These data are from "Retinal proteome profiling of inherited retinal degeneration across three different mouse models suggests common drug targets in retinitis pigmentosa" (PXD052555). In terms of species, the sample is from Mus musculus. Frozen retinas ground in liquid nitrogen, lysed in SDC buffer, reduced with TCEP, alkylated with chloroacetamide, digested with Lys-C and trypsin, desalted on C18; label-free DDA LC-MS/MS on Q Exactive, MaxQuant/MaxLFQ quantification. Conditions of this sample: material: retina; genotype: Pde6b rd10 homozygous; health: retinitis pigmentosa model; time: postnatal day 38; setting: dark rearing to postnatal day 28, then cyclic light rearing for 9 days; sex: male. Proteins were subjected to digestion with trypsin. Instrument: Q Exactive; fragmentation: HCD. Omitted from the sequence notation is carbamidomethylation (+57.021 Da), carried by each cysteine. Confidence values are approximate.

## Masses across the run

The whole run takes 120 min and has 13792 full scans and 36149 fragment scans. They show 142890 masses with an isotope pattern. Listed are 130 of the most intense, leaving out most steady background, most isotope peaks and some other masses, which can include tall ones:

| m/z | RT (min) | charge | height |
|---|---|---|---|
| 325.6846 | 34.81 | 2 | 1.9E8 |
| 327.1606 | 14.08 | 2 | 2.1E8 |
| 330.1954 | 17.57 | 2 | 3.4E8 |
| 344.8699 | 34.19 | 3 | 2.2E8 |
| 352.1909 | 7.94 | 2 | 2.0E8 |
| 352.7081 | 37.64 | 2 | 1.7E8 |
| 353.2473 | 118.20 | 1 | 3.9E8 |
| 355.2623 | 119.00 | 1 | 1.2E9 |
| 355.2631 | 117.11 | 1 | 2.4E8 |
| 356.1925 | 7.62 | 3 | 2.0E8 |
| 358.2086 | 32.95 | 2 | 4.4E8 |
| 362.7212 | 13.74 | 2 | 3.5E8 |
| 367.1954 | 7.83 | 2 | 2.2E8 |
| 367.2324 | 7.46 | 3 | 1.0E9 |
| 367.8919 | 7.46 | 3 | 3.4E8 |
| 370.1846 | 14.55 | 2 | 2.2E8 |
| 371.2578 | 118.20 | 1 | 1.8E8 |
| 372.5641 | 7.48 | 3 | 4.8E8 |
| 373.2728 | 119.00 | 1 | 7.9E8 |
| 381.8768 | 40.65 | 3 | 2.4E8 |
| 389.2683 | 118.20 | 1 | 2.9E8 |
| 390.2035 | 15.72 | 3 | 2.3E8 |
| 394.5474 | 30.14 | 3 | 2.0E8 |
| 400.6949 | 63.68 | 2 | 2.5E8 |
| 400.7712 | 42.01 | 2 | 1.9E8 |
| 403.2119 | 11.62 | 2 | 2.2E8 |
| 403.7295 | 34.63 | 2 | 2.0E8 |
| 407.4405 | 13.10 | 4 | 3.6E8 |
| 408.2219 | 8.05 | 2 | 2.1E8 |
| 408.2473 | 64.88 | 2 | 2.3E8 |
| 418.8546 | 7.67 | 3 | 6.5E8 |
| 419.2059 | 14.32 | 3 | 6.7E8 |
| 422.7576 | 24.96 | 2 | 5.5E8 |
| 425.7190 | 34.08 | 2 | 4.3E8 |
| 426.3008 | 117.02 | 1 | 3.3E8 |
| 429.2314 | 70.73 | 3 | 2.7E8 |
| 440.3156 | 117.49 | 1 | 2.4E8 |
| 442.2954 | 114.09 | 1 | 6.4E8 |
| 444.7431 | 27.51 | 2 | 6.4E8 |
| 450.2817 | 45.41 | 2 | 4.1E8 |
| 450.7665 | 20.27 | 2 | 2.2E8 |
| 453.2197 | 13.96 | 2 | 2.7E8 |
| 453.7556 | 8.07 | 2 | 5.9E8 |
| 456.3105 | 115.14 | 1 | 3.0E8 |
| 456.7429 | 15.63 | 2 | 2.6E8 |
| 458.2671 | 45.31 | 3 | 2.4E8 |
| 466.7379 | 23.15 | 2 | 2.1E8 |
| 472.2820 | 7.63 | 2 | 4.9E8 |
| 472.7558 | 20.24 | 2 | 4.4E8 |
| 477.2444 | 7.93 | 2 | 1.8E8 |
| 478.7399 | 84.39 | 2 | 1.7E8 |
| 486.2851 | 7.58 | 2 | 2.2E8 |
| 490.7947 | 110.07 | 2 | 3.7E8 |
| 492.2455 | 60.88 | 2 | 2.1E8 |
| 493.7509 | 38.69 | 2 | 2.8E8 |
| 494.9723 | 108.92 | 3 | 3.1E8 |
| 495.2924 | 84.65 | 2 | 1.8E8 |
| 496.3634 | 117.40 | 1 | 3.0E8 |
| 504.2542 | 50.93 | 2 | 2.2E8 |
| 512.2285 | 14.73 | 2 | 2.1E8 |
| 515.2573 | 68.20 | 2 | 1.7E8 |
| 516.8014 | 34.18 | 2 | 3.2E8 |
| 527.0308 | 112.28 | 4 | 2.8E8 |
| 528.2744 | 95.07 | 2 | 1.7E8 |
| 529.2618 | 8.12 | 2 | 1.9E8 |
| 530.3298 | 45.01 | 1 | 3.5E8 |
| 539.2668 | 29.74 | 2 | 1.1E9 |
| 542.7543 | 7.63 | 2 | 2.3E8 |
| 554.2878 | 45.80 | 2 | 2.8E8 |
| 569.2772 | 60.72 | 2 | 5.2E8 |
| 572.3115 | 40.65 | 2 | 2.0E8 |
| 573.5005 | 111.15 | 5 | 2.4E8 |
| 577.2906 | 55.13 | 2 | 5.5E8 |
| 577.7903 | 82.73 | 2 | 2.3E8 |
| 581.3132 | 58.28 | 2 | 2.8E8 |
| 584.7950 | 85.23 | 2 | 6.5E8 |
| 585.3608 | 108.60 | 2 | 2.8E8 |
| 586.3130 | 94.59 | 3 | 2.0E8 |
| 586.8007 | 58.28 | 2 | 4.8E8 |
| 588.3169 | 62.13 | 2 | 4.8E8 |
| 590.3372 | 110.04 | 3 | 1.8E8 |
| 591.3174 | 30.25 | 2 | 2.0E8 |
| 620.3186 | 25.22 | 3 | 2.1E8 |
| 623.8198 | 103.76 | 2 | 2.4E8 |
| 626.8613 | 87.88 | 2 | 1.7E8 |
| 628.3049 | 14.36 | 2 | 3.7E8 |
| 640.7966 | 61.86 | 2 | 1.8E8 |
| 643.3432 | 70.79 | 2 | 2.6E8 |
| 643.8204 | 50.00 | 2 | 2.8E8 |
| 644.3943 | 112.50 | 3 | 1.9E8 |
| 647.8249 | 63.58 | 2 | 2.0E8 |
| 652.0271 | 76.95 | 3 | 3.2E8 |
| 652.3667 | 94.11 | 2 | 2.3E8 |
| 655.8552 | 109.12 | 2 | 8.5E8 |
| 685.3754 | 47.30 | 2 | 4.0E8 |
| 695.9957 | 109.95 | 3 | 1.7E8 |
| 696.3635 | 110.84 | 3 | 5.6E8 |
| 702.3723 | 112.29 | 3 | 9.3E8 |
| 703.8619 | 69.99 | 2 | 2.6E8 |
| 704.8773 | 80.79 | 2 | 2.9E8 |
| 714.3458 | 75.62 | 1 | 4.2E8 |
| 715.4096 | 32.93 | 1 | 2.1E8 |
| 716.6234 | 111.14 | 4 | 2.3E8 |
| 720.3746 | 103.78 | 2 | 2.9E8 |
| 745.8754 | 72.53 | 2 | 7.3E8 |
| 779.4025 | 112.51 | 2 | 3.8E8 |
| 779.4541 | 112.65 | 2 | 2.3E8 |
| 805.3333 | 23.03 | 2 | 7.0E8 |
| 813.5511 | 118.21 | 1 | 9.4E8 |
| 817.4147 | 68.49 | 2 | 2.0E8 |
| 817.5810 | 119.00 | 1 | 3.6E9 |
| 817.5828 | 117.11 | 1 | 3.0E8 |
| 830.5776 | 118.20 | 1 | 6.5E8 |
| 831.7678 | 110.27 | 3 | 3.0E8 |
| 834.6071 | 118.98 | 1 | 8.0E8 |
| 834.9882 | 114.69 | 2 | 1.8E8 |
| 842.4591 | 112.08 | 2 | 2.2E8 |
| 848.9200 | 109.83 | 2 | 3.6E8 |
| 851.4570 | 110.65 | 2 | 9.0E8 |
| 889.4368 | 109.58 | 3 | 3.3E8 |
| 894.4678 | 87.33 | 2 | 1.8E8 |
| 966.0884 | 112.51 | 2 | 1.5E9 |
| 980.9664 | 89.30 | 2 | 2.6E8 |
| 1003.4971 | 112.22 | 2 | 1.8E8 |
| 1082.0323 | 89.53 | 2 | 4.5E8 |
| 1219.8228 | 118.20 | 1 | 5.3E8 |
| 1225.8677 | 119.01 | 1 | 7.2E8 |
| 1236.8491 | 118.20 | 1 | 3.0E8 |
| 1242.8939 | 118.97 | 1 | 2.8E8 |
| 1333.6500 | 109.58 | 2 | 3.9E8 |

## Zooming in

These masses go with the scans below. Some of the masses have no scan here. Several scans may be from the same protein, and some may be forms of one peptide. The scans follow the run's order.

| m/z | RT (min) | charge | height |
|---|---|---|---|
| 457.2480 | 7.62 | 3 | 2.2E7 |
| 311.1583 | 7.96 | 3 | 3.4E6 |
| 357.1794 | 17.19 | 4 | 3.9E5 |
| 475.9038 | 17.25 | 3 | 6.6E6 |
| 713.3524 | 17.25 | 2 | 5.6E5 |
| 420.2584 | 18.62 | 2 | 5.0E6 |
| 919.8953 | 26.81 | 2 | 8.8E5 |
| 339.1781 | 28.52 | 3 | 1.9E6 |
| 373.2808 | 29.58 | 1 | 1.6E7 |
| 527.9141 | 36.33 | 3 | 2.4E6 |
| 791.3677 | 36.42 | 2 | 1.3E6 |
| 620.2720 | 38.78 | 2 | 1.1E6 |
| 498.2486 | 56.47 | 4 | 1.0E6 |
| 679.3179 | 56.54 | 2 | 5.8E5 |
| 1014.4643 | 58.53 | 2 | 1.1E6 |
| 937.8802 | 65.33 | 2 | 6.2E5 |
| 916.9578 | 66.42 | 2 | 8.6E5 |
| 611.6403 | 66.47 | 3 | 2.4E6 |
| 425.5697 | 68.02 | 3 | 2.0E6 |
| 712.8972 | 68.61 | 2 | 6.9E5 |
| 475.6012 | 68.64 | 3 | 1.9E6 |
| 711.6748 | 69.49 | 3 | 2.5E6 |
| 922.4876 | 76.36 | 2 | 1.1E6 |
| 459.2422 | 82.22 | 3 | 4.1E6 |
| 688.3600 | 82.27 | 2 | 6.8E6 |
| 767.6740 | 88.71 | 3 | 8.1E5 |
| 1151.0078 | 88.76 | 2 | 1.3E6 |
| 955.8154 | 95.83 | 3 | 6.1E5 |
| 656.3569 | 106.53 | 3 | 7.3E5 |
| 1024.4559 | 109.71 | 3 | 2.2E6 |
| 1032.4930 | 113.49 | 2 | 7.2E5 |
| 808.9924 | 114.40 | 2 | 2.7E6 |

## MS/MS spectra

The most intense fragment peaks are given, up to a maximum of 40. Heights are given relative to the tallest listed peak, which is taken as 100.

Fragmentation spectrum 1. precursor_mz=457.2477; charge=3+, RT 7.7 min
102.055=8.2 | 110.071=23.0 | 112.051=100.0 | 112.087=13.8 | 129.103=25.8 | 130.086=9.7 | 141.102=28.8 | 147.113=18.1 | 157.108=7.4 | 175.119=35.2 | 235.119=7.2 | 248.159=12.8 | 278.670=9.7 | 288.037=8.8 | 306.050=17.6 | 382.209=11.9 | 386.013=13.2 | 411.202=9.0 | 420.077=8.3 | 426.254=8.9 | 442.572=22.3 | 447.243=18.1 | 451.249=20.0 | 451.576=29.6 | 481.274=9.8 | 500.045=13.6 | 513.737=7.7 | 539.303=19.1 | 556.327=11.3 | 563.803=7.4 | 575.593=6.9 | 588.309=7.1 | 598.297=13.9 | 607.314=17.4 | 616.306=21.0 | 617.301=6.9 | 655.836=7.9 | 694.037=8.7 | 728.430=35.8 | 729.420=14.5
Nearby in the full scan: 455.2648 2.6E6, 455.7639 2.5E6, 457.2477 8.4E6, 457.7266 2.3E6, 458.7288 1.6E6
Proposed sequence: RSPTSSPTPQRR [high, 90%]
Source protein: Dynamin-1 (Dnm1, P39053)
Fragment assignments: y(1) = 175.119, y(4) = 556.327, y(4)++ = 278.670, y(10)++ = 563.803, y(11)++ = 607.314, b(6) = 616.306, y(1)-H2O = 157.108, y(4)-NH3 = 539.303, b(6)-H2O = 598.297, a(6) = 588.309, prec-H2O+++ = 451.249, prec-NH3+++ = 451.576, imm R-NH3 = 112.087

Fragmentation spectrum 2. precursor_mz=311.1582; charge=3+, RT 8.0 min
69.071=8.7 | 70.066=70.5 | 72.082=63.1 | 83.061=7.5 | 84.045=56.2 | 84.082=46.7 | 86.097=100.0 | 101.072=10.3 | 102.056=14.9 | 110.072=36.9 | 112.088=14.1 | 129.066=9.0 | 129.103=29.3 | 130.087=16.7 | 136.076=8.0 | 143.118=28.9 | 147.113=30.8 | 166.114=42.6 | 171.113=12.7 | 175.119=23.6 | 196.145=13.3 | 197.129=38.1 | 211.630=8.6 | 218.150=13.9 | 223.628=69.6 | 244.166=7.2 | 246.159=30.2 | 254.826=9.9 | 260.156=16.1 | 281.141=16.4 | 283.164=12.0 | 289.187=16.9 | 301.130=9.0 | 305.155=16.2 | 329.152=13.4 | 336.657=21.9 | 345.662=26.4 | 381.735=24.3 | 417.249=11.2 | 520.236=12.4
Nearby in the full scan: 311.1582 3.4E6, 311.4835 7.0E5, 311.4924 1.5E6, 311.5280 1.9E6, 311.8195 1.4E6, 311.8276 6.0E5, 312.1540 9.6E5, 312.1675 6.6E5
Proposed sequence: QLEDDRR [very high, 99%]
Source protein: Paralemmin-1 (Palm, Q9Z0P4)
Fragment assignments: y(1) = 175.119, y(2)++ = 166.114, y(3)++ = 223.628, y(4)++ = 281.141, y(5)++ = 345.662, y(5)-H2O++ = 336.657, a(1) = 101.072, prec-H2O+++ = 305.155, imm E-H2O = 84.045, imm L/I = 86.097, imm E = 102.056, imm R-NH3 = 112.088

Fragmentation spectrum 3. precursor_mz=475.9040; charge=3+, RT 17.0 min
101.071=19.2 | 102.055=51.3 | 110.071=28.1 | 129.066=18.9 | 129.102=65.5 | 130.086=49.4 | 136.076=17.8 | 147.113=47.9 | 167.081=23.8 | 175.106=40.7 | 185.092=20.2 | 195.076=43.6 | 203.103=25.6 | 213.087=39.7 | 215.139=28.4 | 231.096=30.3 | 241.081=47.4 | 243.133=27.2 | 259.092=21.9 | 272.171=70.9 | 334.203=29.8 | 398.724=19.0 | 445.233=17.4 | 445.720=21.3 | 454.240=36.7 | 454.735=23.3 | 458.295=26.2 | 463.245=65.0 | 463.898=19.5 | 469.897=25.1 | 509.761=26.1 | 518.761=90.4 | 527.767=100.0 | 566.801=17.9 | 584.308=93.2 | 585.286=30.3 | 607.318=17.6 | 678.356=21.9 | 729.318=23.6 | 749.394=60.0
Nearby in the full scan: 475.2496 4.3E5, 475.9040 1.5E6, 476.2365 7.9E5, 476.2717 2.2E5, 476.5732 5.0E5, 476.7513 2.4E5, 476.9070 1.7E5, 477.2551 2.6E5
Proposed sequence: EELEEEHRVQK [very high, 99%]
Source protein: Matrix-remodeling-associated protein 7 (Mxra7, Q9CZH7)
Fragment assignments: y(1) = 147.113, y(5)++ = 334.203, y(6)++ = 398.724, y(7)++ = 463.245, y(8)++ = 527.767, y(9)++ = 584.308, b(2) = 259.092, y(1)-H2O = 129.102, y(1)-NH3 = 130.086, y(7)-H2O++ = 454.240, y(7)-NH3++ = 454.735, y(8)-H2O++ = 518.761, b(2)-H2O = 241.081, a(1) = 102.055, a(2) = 231.096, prec-H2O+++ = 469.897, int(EL-CO) = 215.139, int(EL) = 243.133, imm Q = 101.071, imm H = 110.071

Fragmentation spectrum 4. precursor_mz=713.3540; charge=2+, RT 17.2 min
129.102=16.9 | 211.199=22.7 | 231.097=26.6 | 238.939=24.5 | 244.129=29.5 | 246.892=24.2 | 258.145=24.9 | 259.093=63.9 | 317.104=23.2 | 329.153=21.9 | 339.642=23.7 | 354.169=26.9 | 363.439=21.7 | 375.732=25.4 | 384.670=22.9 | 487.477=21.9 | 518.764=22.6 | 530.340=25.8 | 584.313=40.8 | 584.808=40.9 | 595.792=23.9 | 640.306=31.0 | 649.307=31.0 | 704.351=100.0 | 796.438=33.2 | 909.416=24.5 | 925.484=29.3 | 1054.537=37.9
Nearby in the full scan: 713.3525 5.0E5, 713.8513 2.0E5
Proposed sequence: EELEEEHRVQK [very high, 99%]
Source protein: Matrix-remodeling-associated protein 7 (Mxra7, Q9CZH7)
Fragment assignments: y(4) = 530.340, y(6) = 796.438, y(7) = 925.484, y(8) = 1054.537, y(9)++ = 584.313, b(2) = 259.093, b(10)++ = 640.306, y(1)-H2O = 129.102, y(2)-NH3 = 258.145, y(8)-H2O++ = 518.764, b(3)-H2O = 354.169, a(2) = 231.097, prec-H2O++ = 704.351

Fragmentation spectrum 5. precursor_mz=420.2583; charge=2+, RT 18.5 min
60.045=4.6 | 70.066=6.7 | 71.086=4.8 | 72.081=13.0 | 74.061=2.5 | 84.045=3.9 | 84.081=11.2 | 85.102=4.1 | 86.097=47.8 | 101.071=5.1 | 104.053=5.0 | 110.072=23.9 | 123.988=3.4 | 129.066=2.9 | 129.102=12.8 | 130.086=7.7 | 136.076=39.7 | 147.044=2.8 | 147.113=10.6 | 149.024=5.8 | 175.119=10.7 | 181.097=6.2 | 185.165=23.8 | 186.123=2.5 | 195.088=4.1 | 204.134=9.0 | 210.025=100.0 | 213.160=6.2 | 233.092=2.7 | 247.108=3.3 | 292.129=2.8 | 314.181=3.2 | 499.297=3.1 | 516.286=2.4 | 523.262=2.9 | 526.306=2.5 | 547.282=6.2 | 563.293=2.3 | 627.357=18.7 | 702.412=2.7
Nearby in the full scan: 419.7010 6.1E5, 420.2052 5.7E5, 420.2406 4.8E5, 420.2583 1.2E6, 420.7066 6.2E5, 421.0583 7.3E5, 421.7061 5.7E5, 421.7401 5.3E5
Proposed sequence: IVTTHIR [high, 90%]
Source protein: Dynamin-1 (Dnm1, P39053)
Fragment assignments: y(1) = 175.119, y(4) = 526.306, y(5) = 627.357, y(5)++ = 314.181, b(2) = 213.160, a(2) = 185.165, imm V = 72.081, imm T = 74.061, imm L/I = 86.097, imm H = 110.072

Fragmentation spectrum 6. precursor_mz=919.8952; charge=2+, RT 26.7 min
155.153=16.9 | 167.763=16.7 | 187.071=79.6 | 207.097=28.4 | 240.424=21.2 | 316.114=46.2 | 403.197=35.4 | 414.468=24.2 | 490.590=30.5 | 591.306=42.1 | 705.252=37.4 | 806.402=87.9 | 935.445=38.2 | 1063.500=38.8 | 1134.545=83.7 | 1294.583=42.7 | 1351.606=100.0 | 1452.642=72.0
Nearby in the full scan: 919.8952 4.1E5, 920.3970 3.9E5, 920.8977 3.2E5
Proposed sequence: GEEATGCAQESQRVETS [very high, 99%]
Source protein: CaM kinase-like vesicle-associated protein (Camkv, Q3UHL1)
Fragment assignments: y(2) = 207.097, y(5) = 591.306, y(7) = 806.402, y(8) = 935.445, y(9) = 1063.500, y(10) = 1134.545, y(11) = 1294.583, y(12) = 1351.606, y(13) = 1452.642, b(2) = 187.071, b(3) = 316.114, b(7) = 705.252

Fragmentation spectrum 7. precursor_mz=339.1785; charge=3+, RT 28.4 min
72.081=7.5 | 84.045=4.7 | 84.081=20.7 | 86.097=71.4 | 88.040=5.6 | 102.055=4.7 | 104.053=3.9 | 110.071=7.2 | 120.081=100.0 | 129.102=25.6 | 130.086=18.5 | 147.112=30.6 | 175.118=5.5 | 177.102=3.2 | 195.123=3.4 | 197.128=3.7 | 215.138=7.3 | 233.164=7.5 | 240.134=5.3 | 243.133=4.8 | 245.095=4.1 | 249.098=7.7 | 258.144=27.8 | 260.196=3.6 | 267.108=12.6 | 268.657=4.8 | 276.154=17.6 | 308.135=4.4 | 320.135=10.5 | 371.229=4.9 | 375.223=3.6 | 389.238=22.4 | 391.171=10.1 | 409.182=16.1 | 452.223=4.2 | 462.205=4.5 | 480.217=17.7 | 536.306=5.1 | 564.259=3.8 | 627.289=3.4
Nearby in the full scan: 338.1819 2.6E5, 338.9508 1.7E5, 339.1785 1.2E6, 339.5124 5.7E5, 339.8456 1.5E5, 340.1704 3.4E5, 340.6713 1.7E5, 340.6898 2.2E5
Proposed sequence: EHAAAFIEK [very high, 99%]
Source protein: ABPA2 (Scgb1b2, O35176)
Fragment assignments: y(1) = 147.112, y(2) = 276.154, y(3) = 389.238, y(3)++ = 195.123, y(4) = 536.306, y(4)++ = 268.657, b(2) = 267.108, b(4) = 409.182, b(5) = 480.217, b(6) = 627.289, y(1)-H2O = 129.102, y(1)-NH3 = 130.086, y(2)-H2O = 258.144, y(3)-H2O = 371.229, b(2)-H2O = 249.098, b(3)-H2O = 320.135, b(4)-H2O = 391.171, b(5)-H2O = 462.205, a(1) = 102.055, a(5) = 452.223, int(IE-CO) = 215.138, int(IE) = 243.133, imm E-H2O = 84.045, imm K-NH3 = 84.081, imm L/I = 86.097, imm H = 110.071, imm F = 120.081

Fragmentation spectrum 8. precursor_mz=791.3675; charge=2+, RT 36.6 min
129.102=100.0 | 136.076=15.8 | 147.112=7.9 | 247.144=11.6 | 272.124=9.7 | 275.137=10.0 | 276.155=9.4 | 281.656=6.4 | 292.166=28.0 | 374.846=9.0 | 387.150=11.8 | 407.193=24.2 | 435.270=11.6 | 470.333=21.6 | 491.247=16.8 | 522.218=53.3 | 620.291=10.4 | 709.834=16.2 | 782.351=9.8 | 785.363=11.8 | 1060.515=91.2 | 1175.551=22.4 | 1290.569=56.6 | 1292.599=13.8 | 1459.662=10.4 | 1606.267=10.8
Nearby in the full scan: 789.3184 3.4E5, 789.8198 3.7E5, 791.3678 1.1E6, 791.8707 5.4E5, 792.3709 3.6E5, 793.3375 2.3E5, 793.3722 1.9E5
Proposed sequence: YKDDPETLENTEK [very high, 99%]
Source protein: ABPA2 (Scgb1b2, O35176)
Fragment assignments: y(1) = 147.112, y(2) = 276.155, y(4) = 491.247, y(5) = 620.291, y(9) = 1060.515, y(10) = 1175.551, y(11) = 1290.569, y(12)++ = 709.834, b(2) = 292.166, b(3) = 407.193, b(4) = 522.218, y(1)-H2O = 129.102, b(2)-NH3 = 275.137, imm Y = 136.076

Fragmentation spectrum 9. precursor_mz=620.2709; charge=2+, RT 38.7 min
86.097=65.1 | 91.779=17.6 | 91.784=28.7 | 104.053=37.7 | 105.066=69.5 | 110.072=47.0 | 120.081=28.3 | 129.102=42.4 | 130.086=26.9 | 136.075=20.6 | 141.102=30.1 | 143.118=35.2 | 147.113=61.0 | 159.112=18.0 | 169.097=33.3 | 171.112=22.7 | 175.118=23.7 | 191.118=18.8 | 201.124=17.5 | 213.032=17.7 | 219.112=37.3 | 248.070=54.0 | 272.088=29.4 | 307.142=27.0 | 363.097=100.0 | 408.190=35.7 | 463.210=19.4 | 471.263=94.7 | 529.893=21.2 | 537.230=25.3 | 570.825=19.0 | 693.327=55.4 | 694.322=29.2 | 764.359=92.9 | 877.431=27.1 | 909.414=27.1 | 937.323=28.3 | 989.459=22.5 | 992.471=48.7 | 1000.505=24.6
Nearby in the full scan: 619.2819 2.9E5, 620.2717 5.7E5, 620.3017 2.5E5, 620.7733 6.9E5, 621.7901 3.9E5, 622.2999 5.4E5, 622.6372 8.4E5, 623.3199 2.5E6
Proposed sequence: SCDLAGVETCK [very high, 99%]
Source protein: Leucine carboxyl methyltransferase 1 (Lcmt1, A2RTH5)
Fragment assignments: y(1) = 147.113, y(2) = 307.142, y(3) = 408.190, y(4) = 537.230, y(6) = 693.327, y(7) = 764.359, y(9) = 992.471, b(2) = 248.070, b(3) = 363.097, y(1)-H2O = 129.102, y(1)-NH3 = 130.086, imm L/I = 86.097

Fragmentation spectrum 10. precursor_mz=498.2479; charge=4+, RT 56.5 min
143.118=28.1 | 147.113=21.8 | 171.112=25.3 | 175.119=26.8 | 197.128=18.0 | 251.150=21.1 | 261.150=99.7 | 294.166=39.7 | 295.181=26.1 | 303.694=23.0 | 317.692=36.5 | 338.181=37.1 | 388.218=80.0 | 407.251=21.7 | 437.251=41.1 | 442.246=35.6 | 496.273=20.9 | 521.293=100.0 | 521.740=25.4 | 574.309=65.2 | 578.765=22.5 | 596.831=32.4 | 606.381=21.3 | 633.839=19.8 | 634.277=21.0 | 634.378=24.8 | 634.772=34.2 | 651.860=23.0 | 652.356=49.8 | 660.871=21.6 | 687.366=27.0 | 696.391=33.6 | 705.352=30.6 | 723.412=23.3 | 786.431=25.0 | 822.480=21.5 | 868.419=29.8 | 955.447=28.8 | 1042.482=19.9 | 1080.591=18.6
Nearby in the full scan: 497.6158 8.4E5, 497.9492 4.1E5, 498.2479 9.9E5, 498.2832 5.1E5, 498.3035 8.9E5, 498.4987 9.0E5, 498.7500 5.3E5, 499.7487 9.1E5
Proposed sequence: RHLNLAENSSYMHVYR [very high, 99%]
Source protein: Protein kinase C and casein kinase substrate in neurons protein 1 (Pacsin1, Q61644)
Fragment assignments: y(1) = 175.119, y(2) = 338.181, y(3) = 437.251, y(4) = 574.309, y(5) = 705.352, y(6) = 868.419, y(7) = 955.447, y(8) = 1042.482, y(8)++ = 521.740, y(9)++ = 578.765, b(2) = 294.166, b(3) = 407.251, b(4) = 521.293, b(4)++ = 261.150, b(5) = 634.378, b(5)++ = 317.692, y(10)-H2O++ = 634.277, y(10)-NH3++ = 634.772, a(5) = 606.381, int(HL) = 251.150

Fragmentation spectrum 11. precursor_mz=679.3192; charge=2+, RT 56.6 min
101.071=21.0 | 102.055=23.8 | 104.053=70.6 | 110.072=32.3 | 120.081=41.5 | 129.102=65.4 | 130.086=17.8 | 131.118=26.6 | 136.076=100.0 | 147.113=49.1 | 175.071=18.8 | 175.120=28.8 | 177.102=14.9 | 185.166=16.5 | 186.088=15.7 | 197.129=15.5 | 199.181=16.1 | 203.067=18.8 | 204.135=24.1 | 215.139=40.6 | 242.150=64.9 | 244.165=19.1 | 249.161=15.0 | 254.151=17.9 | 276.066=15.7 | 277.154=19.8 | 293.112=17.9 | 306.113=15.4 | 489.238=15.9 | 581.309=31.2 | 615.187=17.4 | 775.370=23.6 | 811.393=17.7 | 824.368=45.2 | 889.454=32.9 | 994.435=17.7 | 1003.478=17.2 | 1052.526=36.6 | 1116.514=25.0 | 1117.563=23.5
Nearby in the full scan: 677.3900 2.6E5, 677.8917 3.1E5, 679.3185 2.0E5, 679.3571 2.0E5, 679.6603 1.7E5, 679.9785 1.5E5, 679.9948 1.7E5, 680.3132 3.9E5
Proposed sequence: SSMYSQEEVLGK [high, 90%]
Source protein: Nuclear pore complex protein Nup133 (Nup133, Q8R0G9)
Fragment assignments: y(1) = 147.113, y(2) = 204.135, y(8) = 889.454, y(9) = 1052.526, b(2) = 175.071, b(3) = 306.113, y(1)-H2O = 129.102, y(1)-NH3 = 130.086, imm Q = 101.071, imm E = 102.055, imm M = 104.053, imm Y = 136.076

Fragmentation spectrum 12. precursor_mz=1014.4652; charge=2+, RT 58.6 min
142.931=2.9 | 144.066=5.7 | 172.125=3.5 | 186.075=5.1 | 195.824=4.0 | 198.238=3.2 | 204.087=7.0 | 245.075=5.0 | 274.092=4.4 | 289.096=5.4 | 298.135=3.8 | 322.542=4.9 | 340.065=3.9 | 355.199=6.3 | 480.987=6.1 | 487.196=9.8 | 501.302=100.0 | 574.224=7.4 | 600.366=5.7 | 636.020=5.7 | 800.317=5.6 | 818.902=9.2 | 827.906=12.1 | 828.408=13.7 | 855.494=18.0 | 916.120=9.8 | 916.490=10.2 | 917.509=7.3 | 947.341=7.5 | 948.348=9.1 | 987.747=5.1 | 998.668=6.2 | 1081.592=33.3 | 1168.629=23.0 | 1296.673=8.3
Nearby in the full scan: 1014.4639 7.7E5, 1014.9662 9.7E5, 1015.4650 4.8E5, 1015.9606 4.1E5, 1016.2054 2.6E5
Proposed sequence: DEEPTCQSPEPSAVPGSLK [high, 90%]
Source protein: Protein Niban 1 (Niban1, Q3UW53)
Fragment assignments: y(5) = 501.302, y(6) = 600.366, y(9) = 855.494, y(11) = 1081.592, y(12) = 1168.629, y(13) = 1296.673, y(16)++ = 827.906, b(2) = 245.075, b(8) = 947.341, y(16)-H2O++ = 818.902, int(CQ) = 289.096, int(PSAV) = 355.199, int(PTCQ) = 487.196, int(PTCQS) = 574.224, y(16)++ iso1 = 828.408

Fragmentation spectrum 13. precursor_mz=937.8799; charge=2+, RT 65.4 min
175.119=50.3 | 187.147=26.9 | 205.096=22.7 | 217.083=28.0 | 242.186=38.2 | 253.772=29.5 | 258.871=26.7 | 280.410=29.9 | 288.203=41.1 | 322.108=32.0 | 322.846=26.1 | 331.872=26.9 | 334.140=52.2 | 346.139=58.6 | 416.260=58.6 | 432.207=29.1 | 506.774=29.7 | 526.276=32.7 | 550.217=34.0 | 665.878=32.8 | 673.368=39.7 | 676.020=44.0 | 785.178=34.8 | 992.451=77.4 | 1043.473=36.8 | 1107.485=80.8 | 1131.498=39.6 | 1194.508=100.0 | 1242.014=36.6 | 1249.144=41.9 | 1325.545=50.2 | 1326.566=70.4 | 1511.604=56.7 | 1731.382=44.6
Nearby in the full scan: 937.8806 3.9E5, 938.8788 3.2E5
Proposed sequence: DTFGEMSDGDM[Oxidation]QEQLR [very high, 99%]
Source protein: Matrix-remodeling-associated protein 7 (Mxra7, Q9CZH7)
Fragment assignments: y(1) = 175.119, y(2) = 288.203, y(3) = 416.260, y(5) = 673.368, y(8) = 992.451, y(9) = 1107.485, y(10) = 1194.508, y(11) = 1325.545, y(13) = 1511.604, b(2) = 217.083, b(5) = 550.217, y(9)-CH4SO = 1043.473, b(3)-H2O = 346.139, int(FG) = 205.096, int(FGE) = 334.140

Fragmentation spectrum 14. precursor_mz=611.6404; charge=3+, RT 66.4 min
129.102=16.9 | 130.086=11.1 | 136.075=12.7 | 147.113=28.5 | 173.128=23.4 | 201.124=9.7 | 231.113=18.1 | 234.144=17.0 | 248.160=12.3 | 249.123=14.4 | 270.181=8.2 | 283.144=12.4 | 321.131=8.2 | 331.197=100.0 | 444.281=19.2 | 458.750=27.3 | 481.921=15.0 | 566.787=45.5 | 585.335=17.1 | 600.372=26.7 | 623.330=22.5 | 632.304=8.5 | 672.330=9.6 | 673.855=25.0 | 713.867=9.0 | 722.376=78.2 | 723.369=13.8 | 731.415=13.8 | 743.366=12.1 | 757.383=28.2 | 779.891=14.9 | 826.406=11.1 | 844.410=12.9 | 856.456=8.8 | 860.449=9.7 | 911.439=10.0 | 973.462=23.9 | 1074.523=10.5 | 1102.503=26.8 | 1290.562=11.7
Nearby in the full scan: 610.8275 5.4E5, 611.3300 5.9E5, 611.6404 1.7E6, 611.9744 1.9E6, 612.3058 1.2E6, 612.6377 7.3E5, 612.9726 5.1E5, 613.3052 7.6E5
Proposed sequence: RVTLDGDSEEMGVIPSK [very high, 99%]
Source protein: Disks large homolog 2 (Dlg2, Q91XM9)
Fragment assignments: y(1) = 147.113, y(2) = 234.144, y(3) = 331.197, y(4) = 444.281, y(6) = 600.372, y(7) = 731.415, y(8) = 860.449, b(5) = 585.335, b(7) = 757.383, b(8) = 844.410, b(9) = 973.462, b(10) = 1102.503, b(12) = 1290.562, y(1)-H2O = 129.102, y(1)-NH3 = 130.086, b(8)-H2O = 826.406, int(VT-CO) = 173.128, int(VT) = 201.124, int(GVI) = 270.181

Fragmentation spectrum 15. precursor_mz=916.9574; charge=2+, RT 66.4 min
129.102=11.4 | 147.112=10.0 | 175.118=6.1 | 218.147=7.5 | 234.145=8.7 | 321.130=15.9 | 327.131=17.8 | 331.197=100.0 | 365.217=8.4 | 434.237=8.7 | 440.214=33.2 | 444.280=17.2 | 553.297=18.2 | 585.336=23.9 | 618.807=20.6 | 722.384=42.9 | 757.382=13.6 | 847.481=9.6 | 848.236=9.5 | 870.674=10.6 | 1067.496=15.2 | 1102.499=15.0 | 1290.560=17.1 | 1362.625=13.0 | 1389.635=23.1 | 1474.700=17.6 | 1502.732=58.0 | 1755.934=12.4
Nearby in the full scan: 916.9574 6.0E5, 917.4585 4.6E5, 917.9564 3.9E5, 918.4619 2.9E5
The same neutral mass as scan 14, at another charge and at about the same time. The peaks in common include scan 14's b(5), b(7), b(10), b(12), y(1), y(2), y(3) and y(4).
Proposed sequence: RVTLDGDSEEMGVIPSK [very high, 99%]
Source protein: Disks large homolog 2 (Dlg2, Q91XM9)
Fragment assignments: y(1) = 147.112, y(2) = 234.145, y(3) = 331.197, y(4) = 444.280, b(5) = 585.336, b(7) = 757.382, b(10) = 1102.499, b(12) = 1290.560, b(13) = 1389.635, y(1)-H2O = 129.102

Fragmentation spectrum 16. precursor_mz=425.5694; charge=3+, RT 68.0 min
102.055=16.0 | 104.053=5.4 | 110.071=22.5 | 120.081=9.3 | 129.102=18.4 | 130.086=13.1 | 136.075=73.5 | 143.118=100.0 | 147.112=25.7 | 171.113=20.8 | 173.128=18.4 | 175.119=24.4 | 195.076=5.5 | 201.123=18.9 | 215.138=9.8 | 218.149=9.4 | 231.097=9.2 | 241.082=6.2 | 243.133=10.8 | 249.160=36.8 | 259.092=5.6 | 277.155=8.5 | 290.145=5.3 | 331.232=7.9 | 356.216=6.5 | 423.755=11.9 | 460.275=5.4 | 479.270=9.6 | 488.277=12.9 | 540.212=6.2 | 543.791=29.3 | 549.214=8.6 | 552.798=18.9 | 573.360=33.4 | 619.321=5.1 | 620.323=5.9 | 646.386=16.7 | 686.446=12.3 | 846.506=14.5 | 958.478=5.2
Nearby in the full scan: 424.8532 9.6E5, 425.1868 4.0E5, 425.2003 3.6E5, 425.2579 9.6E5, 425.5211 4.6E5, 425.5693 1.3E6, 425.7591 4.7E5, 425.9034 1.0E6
Proposed sequence: GLEESITRLEK [very high, 99%]
Source protein: Paralemmin-1 (Palm, Q9Z0P4)
Fragment assignments: y(1) = 147.112, y(5) = 646.386, y(7) = 846.506, y(7)++ = 423.755, y(8)++ = 488.277, y(9)++ = 552.798, b(2) = 171.113, y(1)-H2O = 129.102, y(1)-NH3 = 130.086, y(8)-H2O++ = 479.270, y(9)-H2O++ = 543.791, a(2) = 143.118, imm E = 102.055

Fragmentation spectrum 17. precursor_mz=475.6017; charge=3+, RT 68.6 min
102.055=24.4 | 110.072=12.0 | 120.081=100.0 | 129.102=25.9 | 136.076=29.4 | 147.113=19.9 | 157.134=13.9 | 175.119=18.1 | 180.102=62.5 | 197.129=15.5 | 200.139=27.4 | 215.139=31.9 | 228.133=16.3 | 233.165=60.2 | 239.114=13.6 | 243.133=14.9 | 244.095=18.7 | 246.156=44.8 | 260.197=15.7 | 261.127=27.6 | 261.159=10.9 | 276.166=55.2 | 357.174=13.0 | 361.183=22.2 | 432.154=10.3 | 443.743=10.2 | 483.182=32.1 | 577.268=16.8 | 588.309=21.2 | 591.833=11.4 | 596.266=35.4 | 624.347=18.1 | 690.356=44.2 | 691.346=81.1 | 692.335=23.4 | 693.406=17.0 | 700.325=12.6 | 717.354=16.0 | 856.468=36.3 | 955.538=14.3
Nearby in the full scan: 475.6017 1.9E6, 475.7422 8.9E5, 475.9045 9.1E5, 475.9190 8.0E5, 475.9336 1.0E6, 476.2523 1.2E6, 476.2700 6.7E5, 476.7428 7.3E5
Proposed sequence: LENLVYYNRLK [very high, 99%]
Source protein: CaM kinase-like vesicle-associated protein (Camkv, Q3UHL1)
Fragment assignments: y(1) = 147.113, y(2) = 260.197, y(5) = 693.406, y(6) = 856.468, y(7) = 955.538, y(9)++ = 591.833, b(2) = 243.133, b(3) = 357.174, y(1)-H2O = 129.102, y(3)-NH3++ = 200.139, a(2) = 215.139, imm E = 102.055, imm Y = 136.076

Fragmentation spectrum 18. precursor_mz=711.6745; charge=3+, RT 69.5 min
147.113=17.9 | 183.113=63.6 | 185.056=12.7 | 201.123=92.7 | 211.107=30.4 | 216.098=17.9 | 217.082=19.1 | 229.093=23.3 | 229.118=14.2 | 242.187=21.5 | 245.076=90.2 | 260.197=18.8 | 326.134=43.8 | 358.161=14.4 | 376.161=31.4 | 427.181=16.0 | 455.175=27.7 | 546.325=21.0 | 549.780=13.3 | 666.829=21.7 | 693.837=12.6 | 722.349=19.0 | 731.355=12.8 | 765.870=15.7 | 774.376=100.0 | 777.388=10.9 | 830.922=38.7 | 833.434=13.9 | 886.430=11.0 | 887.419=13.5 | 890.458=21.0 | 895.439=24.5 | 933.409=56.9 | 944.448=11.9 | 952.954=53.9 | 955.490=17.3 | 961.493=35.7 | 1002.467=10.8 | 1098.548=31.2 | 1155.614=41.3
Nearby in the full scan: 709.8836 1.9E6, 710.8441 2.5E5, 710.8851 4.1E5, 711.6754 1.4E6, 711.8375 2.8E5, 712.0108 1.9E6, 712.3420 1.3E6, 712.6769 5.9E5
Proposed sequence: EVDELSQSFHATQDSAQLK [very high, 99%]
Source protein: Protein Niban 1 (Niban1, Q3UW53)
Fragment assignments: y(1) = 147.113, y(2) = 260.197, y(5) = 546.325, y(8) = 890.458, y(9) = 961.493, y(10) = 1098.548, y(10)++ = 549.780, y(12)++ = 666.829, y(14)++ = 774.376, y(15)++ = 830.922, y(16)++ = 895.439, y(17)++ = 952.954, b(2) = 229.118, y(2)-H2O = 242.187, y(13)-NH3++ = 722.349, y(14)-NH3++ = 765.870, y(16)-H2O++ = 886.430, y(17)-NH3++ = 944.448, b(2)-H2O = 211.107, b(3)-H2O = 326.134, b(4)-H2O = 455.175, a(2) = 201.123, int(SQ) = 216.098, int(DE-CO) = 217.082, int(DE) = 245.076, int(DEL) = 358.161

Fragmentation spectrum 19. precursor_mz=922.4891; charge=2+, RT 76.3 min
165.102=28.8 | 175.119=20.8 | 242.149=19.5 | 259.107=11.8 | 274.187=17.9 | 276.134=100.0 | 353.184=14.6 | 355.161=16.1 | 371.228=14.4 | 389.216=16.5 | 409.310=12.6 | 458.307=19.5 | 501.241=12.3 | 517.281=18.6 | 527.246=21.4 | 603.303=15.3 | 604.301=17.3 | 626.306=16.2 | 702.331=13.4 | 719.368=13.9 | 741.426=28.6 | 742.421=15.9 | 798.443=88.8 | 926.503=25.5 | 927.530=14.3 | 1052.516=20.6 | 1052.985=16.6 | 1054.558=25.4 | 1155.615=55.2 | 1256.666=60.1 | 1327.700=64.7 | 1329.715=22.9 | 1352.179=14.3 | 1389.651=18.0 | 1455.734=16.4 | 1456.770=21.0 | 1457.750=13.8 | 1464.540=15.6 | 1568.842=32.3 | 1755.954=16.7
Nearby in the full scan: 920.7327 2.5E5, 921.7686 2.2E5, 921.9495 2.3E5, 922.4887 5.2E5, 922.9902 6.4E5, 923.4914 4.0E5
Proposed sequence: FQLQATTQQGPGEAIVR [very high, 99%]
Source protein: Neural cell adhesion molecule L1 (L1cam, Q6PGJ3)
Fragment assignments: y(1) = 175.119, y(2) = 274.187, y(4) = 458.307, y(7) = 741.426, y(8) = 798.443, y(9) = 926.503, y(10) = 1054.558, y(11) = 1155.615, y(12) = 1256.666, y(13) = 1327.700, y(14) = 1455.734, y(15) = 1568.842, b(2) = 276.134, b(3) = 389.216, b(4) = 517.281, y(14)-H2O++ = 719.368, b(2)-NH3 = 259.107, int(QL) = 242.149, int(PGEA) = 355.161

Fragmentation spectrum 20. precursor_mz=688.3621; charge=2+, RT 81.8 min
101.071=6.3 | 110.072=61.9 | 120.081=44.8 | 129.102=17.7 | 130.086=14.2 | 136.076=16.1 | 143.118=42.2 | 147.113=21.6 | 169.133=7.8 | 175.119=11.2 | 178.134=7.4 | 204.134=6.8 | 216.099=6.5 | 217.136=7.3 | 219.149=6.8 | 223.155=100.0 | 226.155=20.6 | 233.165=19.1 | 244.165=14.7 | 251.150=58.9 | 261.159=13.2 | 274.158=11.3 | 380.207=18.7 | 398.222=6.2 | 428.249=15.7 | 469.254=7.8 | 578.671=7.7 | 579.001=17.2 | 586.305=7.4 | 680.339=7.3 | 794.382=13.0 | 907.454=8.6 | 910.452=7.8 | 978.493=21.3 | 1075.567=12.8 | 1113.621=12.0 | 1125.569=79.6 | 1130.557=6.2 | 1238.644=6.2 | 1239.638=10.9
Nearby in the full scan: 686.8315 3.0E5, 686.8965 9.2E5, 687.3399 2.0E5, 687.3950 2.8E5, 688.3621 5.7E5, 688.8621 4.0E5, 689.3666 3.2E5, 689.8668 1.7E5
Proposed sequence: HIFALFNTEQR [very high, 99%]
Source protein: Dynamin-1 (Dnm1, P39053)
Fragment assignments: y(1) = 175.119, y(6) = 794.382, y(7) = 907.454, y(8) = 978.493, y(9) = 1125.569, y(10) = 1238.644, b(2) = 251.150, b(3) = 398.222, b(4) = 469.254, b(3)-H2O = 380.207, a(2) = 223.155, int(NT) = 216.099, int(IF-CO) = 233.165, int(IF) = 261.159, imm Q = 101.071, imm H = 110.072, imm F = 120.081

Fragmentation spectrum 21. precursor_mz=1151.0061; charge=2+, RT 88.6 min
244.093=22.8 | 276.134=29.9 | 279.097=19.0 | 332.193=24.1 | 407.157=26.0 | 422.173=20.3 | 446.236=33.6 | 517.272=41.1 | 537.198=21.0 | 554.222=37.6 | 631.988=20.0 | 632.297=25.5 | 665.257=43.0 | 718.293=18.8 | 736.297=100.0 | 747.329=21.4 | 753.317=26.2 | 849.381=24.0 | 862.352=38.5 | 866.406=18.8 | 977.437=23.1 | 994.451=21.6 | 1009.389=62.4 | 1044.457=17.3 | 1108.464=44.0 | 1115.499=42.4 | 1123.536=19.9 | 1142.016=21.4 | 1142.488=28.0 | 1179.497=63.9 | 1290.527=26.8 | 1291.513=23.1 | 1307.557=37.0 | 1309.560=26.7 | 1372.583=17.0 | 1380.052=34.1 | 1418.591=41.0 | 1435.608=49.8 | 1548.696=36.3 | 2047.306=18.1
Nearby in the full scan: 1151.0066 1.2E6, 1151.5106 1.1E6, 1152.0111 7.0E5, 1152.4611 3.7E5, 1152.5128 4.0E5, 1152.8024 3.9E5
Proposed sequence: QFYDQALQQAVM[Oxidation]DDDANNAK [very high, 99%]
Source protein: CD81 antigen (Cd81, P35762)
Fragment assignments: y(3) = 332.193, y(4) = 446.236, y(5) = 517.272, y(6) = 632.297, y(7) = 747.329, y(8) = 862.352, y(9) = 1009.389, y(10) = 1108.464, y(11) = 1179.497, y(12) = 1307.557, y(13) = 1435.608, y(14) = 1548.696, b(2) = 276.134, b(4) = 554.222, b(6) = 753.317, b(7) = 866.406, b(8) = 994.451, y(10)-CH4SO = 1044.457, y(11)-CH4SO = 1115.499, y(12)-NH3 = 1290.527, y(13)-NH3 = 1418.591, b(3)-NH3 = 422.173, b(4)-NH3 = 537.198, b(5)-NH3 = 665.257, b(6)-NH3 = 736.297, b(7)-NH3 = 849.381, b(8)-NH3 = 977.437, prec-H2O++ = 1142.016, prec-NH3++ = 1142.488, int(DQ) = 244.093, int(YD) = 279.097, int(YDQ) = 407.157

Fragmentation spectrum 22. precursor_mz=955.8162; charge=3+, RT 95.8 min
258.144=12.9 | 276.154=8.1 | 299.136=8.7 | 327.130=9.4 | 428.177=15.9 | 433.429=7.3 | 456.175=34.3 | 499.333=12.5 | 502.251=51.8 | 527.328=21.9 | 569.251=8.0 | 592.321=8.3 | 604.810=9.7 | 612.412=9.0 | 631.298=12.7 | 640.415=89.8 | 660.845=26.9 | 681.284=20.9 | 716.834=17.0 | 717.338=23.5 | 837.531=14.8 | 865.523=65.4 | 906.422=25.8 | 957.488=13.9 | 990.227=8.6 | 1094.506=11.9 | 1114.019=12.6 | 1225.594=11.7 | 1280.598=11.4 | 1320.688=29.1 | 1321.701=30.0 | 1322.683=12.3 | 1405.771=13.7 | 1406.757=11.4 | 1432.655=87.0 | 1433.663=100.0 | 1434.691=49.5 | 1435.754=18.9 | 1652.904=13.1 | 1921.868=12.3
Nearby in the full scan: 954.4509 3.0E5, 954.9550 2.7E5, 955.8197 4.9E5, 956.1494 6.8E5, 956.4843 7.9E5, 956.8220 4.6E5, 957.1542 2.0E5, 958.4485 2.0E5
Proposed sequence: RVSAILPGAPDNELPSNEVFQEPEEK [high, 90%]
Source protein: Protein Niban 1 (Niban1, Q3UW53)
Fragment assignments: y(2) = 276.154, y(4) = 502.251, y(5) = 631.298, y(7) = 906.422, y(12) = 1432.655, y(12)++ = 716.834, b(5) = 527.328, b(6) = 640.415, b(9) = 865.523, b(13) = 1320.688, b(13)++ = 660.845, y(2)-H2O = 258.144, a(5) = 499.333, a(9) = 837.531, int(PSN) = 299.136, int(PDN) = 327.130, int(PSNE) = 428.177, int(PDNE) = 456.175, y(12)++ iso1 = 717.338, b(13) iso1 = 1321.701, y(12) iso1 = 1433.663

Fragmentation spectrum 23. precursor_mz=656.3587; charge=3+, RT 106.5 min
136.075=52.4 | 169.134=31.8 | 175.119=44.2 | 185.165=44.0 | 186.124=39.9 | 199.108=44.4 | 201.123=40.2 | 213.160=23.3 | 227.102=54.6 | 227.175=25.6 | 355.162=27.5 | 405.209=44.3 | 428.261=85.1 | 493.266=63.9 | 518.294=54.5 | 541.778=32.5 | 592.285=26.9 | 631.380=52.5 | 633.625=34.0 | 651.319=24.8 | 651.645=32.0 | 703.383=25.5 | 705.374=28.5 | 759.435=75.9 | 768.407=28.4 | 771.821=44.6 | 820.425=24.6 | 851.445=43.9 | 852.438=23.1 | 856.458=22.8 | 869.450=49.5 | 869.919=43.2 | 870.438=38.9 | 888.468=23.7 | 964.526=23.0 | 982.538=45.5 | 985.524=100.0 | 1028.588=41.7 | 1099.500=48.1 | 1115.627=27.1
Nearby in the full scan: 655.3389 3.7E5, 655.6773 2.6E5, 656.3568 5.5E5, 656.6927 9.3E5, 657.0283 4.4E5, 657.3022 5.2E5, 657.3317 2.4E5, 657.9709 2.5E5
Proposed sequence: FLLHQETLPEQLLTER [very high, 99%]
Source protein: Nuclear pore complex protein Nup133 (Nup133, Q8R0G9)
Fragment assignments: y(1) = 175.119, y(3) = 405.209, y(4) = 518.294, y(5) = 631.380, y(6) = 759.435, y(7) = 888.468, y(8) = 985.524, y(8)++ = 493.266, b(6) = 768.407, b(7) = 869.450, b(8) = 982.538, b(7)-H2O = 851.445, b(7)-NH3 = 852.438, b(8)-H2O = 964.526, int(PE-CO) = 199.108, int(PE) = 227.102, int(LL) = 227.175, int(PEQ) = 355.162

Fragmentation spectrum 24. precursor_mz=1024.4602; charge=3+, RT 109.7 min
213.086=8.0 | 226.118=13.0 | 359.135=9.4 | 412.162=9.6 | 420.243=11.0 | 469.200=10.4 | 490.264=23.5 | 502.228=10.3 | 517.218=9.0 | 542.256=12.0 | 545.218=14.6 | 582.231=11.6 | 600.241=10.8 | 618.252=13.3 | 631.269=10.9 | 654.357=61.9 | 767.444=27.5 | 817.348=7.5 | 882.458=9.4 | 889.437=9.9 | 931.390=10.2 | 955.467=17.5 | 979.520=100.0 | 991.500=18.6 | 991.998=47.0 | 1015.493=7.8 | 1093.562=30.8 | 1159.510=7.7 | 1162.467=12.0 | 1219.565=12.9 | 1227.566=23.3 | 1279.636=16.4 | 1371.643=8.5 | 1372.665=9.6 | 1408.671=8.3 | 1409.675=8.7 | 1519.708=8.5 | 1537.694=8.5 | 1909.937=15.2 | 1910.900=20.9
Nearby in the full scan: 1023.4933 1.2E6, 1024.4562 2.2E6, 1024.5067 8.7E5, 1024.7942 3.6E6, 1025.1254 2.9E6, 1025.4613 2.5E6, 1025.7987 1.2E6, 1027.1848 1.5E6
Proposed sequence: STSGPGMPM[Oxidation]NWPQFEEWNPDLPHTTAK [high, 90%]
Source protein: Protein kinase C and casein kinase substrate in neurons protein 1 (Pacsin1, Q61644)
Fragment assignments: y(4) = 420.243, y(6) = 654.357, y(7) = 767.444, y(8) = 882.458, y(9) = 979.520, y(9)++ = 490.264, y(10) = 1093.562, y(11) = 1279.636, y(12) = 1408.671, y(16) = 1909.937, y(16)++ = 955.467, y(20)++ = 1227.566, b(7) = 618.252, b(11) = 1162.467, y(13)-H2O = 1519.708, b(6)-H2O = 469.200, b(7)-H2O = 600.241, int(PD) = 213.086, int(PQ) = 226.118, int(PM[Oxidation]N) = 359.135, int(PQFE) = 502.228, int(PM[Oxidation]NW) = 545.218, int(PQFEE) = 631.269, int(PQFEEW) = 817.348, y(12) iso1 = 1409.675

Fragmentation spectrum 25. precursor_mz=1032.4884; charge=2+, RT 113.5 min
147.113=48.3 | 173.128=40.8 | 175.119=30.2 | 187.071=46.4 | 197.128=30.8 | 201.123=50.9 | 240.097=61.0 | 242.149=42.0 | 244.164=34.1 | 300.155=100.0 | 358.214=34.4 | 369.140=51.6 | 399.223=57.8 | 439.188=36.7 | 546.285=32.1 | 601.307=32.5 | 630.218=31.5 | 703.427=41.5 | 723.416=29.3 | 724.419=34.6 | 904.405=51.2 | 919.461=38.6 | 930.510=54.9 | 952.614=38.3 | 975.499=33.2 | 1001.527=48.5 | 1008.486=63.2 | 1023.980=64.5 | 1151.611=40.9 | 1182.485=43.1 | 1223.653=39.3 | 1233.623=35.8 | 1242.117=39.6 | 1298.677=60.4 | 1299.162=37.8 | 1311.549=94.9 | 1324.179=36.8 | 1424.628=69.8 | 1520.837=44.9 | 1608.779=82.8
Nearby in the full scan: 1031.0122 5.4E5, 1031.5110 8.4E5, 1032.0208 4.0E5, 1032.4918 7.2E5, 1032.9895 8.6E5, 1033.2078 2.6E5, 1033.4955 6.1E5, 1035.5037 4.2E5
Proposed sequence: DALVQLIEDYGEGDIEER [very high, 99%]
Source protein: Purine-rich element-binding protein gamma (Purg, Q8R4E6)
Fragment assignments: y(1) = 175.119, y(4) = 546.285, y(8) = 904.405, y(10) = 1182.485, y(11) = 1311.549, y(12) = 1424.628, b(2) = 187.071, b(3) = 300.155, b(4) = 399.223, prec-NH3++ = 1023.980

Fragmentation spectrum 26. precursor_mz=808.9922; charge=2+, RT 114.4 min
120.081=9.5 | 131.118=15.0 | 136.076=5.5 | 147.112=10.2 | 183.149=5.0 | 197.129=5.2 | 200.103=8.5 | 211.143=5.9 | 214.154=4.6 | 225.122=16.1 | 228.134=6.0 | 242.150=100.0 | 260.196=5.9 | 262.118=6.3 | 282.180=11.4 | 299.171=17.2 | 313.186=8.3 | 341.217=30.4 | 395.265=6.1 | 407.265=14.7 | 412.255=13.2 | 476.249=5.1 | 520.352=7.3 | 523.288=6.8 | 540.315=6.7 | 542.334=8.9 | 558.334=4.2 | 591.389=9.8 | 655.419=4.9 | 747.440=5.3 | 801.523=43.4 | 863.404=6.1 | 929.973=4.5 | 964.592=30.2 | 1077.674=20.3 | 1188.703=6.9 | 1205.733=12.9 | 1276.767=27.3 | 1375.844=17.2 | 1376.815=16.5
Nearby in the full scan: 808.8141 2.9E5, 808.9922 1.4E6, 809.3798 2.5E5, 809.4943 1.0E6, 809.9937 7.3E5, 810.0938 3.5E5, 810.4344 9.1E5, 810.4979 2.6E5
Proposed sequence: LQVAQLYPIAIFIK [very high, 99%]
Source protein: Disks large homolog 2 (Dlg2, Q91XM9)
Fragment assignments: y(1) = 147.112, y(2) = 260.196, y(3) = 407.265, y(4) = 520.352, y(5) = 591.389, y(7) = 801.523, y(8) = 964.592, y(9) = 1077.674, y(10) = 1205.733, y(11) = 1276.767, y(12) = 1375.844, b(2) = 242.150, b(3) = 341.217, b(4) = 412.255, b(5) = 540.315, y(10)-NH3 = 1188.703, b(2)-NH3 = 225.122, b(5)-NH3 = 523.288, a(2) = 214.154, int(PI-CO) = 183.149, int(AQ) = 200.103, int(PI) = 211.143, int(QV) = 228.134, int(PIA) = 282.180, int(QVA) = 299.171, int(AQL) = 313.186, int(PIAI) = 395.265, int(AQLY) = 476.249, int(PIAIF) = 542.334, int(PIAIFI) = 655.419, imm F = 120.081, imm Y = 136.076

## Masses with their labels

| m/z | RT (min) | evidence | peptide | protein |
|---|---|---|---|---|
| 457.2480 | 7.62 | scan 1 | RSPTSSPTPQRR | Dnm1 |
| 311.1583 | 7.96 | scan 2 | QLEDDRR | Palm |
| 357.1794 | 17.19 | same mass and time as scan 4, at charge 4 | EELEEEHRVQK | Mxra7 |
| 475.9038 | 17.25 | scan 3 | EELEEEHRVQK | Mxra7 |
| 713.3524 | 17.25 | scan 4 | EELEEEHRVQK | Mxra7 |
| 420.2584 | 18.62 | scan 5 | IVTTHIR | Dnm1 |
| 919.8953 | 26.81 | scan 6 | GEEATGCAQESQRVETS | Camkv |
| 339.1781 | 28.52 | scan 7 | EHAAAFIEK | Scgb1b2 |
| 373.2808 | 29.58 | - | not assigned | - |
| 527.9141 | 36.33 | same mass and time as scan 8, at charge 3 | YKDDPETLENTEK | Scgb1b2 |
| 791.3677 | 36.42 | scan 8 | YKDDPETLENTEK | Scgb1b2 |
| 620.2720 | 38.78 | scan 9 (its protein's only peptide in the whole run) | SCDLAGVETCK | Lcmt1 (rests on one peptide) |
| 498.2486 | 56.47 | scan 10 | RHLNLAENSSYMHVYR | Pacsin1 |
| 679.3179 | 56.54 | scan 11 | SSMYSQEEVLGK | Nup133 |
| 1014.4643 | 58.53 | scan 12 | DEEPTCQSPEPSAVPGSLK | Niban1 |
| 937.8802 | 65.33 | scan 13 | DTFGEMSDGDM[Oxidation]QEQLR | Mxra7 |
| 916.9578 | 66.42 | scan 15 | RVTLDGDSEEMGVIPSK | Dlg2 |
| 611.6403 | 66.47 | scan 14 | RVTLDGDSEEMGVIPSK | Dlg2 |
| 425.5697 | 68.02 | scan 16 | GLEESITRLEK | Palm |
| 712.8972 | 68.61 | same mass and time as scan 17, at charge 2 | LENLVYYNRLK | Camkv |
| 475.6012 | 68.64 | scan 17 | LENLVYYNRLK | Camkv |
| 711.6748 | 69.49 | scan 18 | EVDELSQSFHATQDSAQLK | Niban1 |
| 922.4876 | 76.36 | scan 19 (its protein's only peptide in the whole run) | FQLQATTQQGPGEAIVR | L1cam (rests on one peptide) |
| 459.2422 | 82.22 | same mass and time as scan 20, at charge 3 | HIFALFNTEQR | Dnm1 |
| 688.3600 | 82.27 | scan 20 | HIFALFNTEQR | Dnm1 |
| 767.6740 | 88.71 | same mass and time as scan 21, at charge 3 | QFYDQALQQAVM[Oxidation]DDDANNAK | Cd81 |
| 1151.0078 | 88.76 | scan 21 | QFYDQALQQAVM[Oxidation]DDDANNAK | Cd81 |
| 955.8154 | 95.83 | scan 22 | RVSAILPGAPDNELPSNEVFQEPEEK | Niban1 |
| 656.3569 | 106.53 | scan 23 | FLLHQETLPEQLLTER | Nup133 |
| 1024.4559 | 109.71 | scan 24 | STSGPGMPM[Oxidation]NWPQFEEWNPDLPHTTAK | Pacsin1 |
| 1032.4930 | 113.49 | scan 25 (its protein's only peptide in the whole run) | DALVQLIEDYGEGDIEER | Purg (rests on one peptide) |
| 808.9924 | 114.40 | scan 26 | LQVAQLYPIAIFIK | Dlg2 |

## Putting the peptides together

- Scans 1, 5 and 20: 3 peptides of Dynamin-1 (Dnm1, P39053). These scans cover residues 459-465, 584-594 and 773-784 of its 867 residues.
- Scans 2 and 16: 2 peptides of Paralemmin-1 (Palm, Q9Z0P4). These scans cover residues 34-40 and 83-93 of its 383 residues.
- Scans 3, 4 and 13: 2 peptides of Matrix-remodeling-associated protein 7 (Mxra7, Q9CZH7). These scans cover residues 134-144 and 159-174 of its 178 residues.
- Scans 6 and 17: 2 peptides of CaM kinase-like vesicle-associated protein (Camkv, Q3UHL1). These scans cover residues 148-158 and 496-512 of its 512 residues.
- Scans 7 and 8: 2 peptides of ABPA2 (Scgb1b2, O35176). These scans cover residues 51-63 and 78-86 of its 93 residues.
- Scans 10 and 24: 2 peptides of Protein kinase C and casein kinase substrate in neurons protein 1 (Pacsin1, Q61644). These scans cover residues 251-266 and 286-312 of its 441 residues.
- Scans 11 and 23: 2 peptides of Nuclear pore complex protein Nup133 (Nup133, Q8R0G9). These scans cover residues 746-757 and 1000-1015 of its 1155 residues.
- Scans 12, 18 and 22: 3 peptides of Protein Niban 1 (Niban1, Q3UW53). These scans cover residues 371-389, 599-624 and 683-701 of its 926 residues.
- Scans 14, 15 and 26: 2 peptides of Disks large homolog 2 (Dlg2, Q91XM9). These scans cover residues 583-599 and 766-779 of its 852 residues.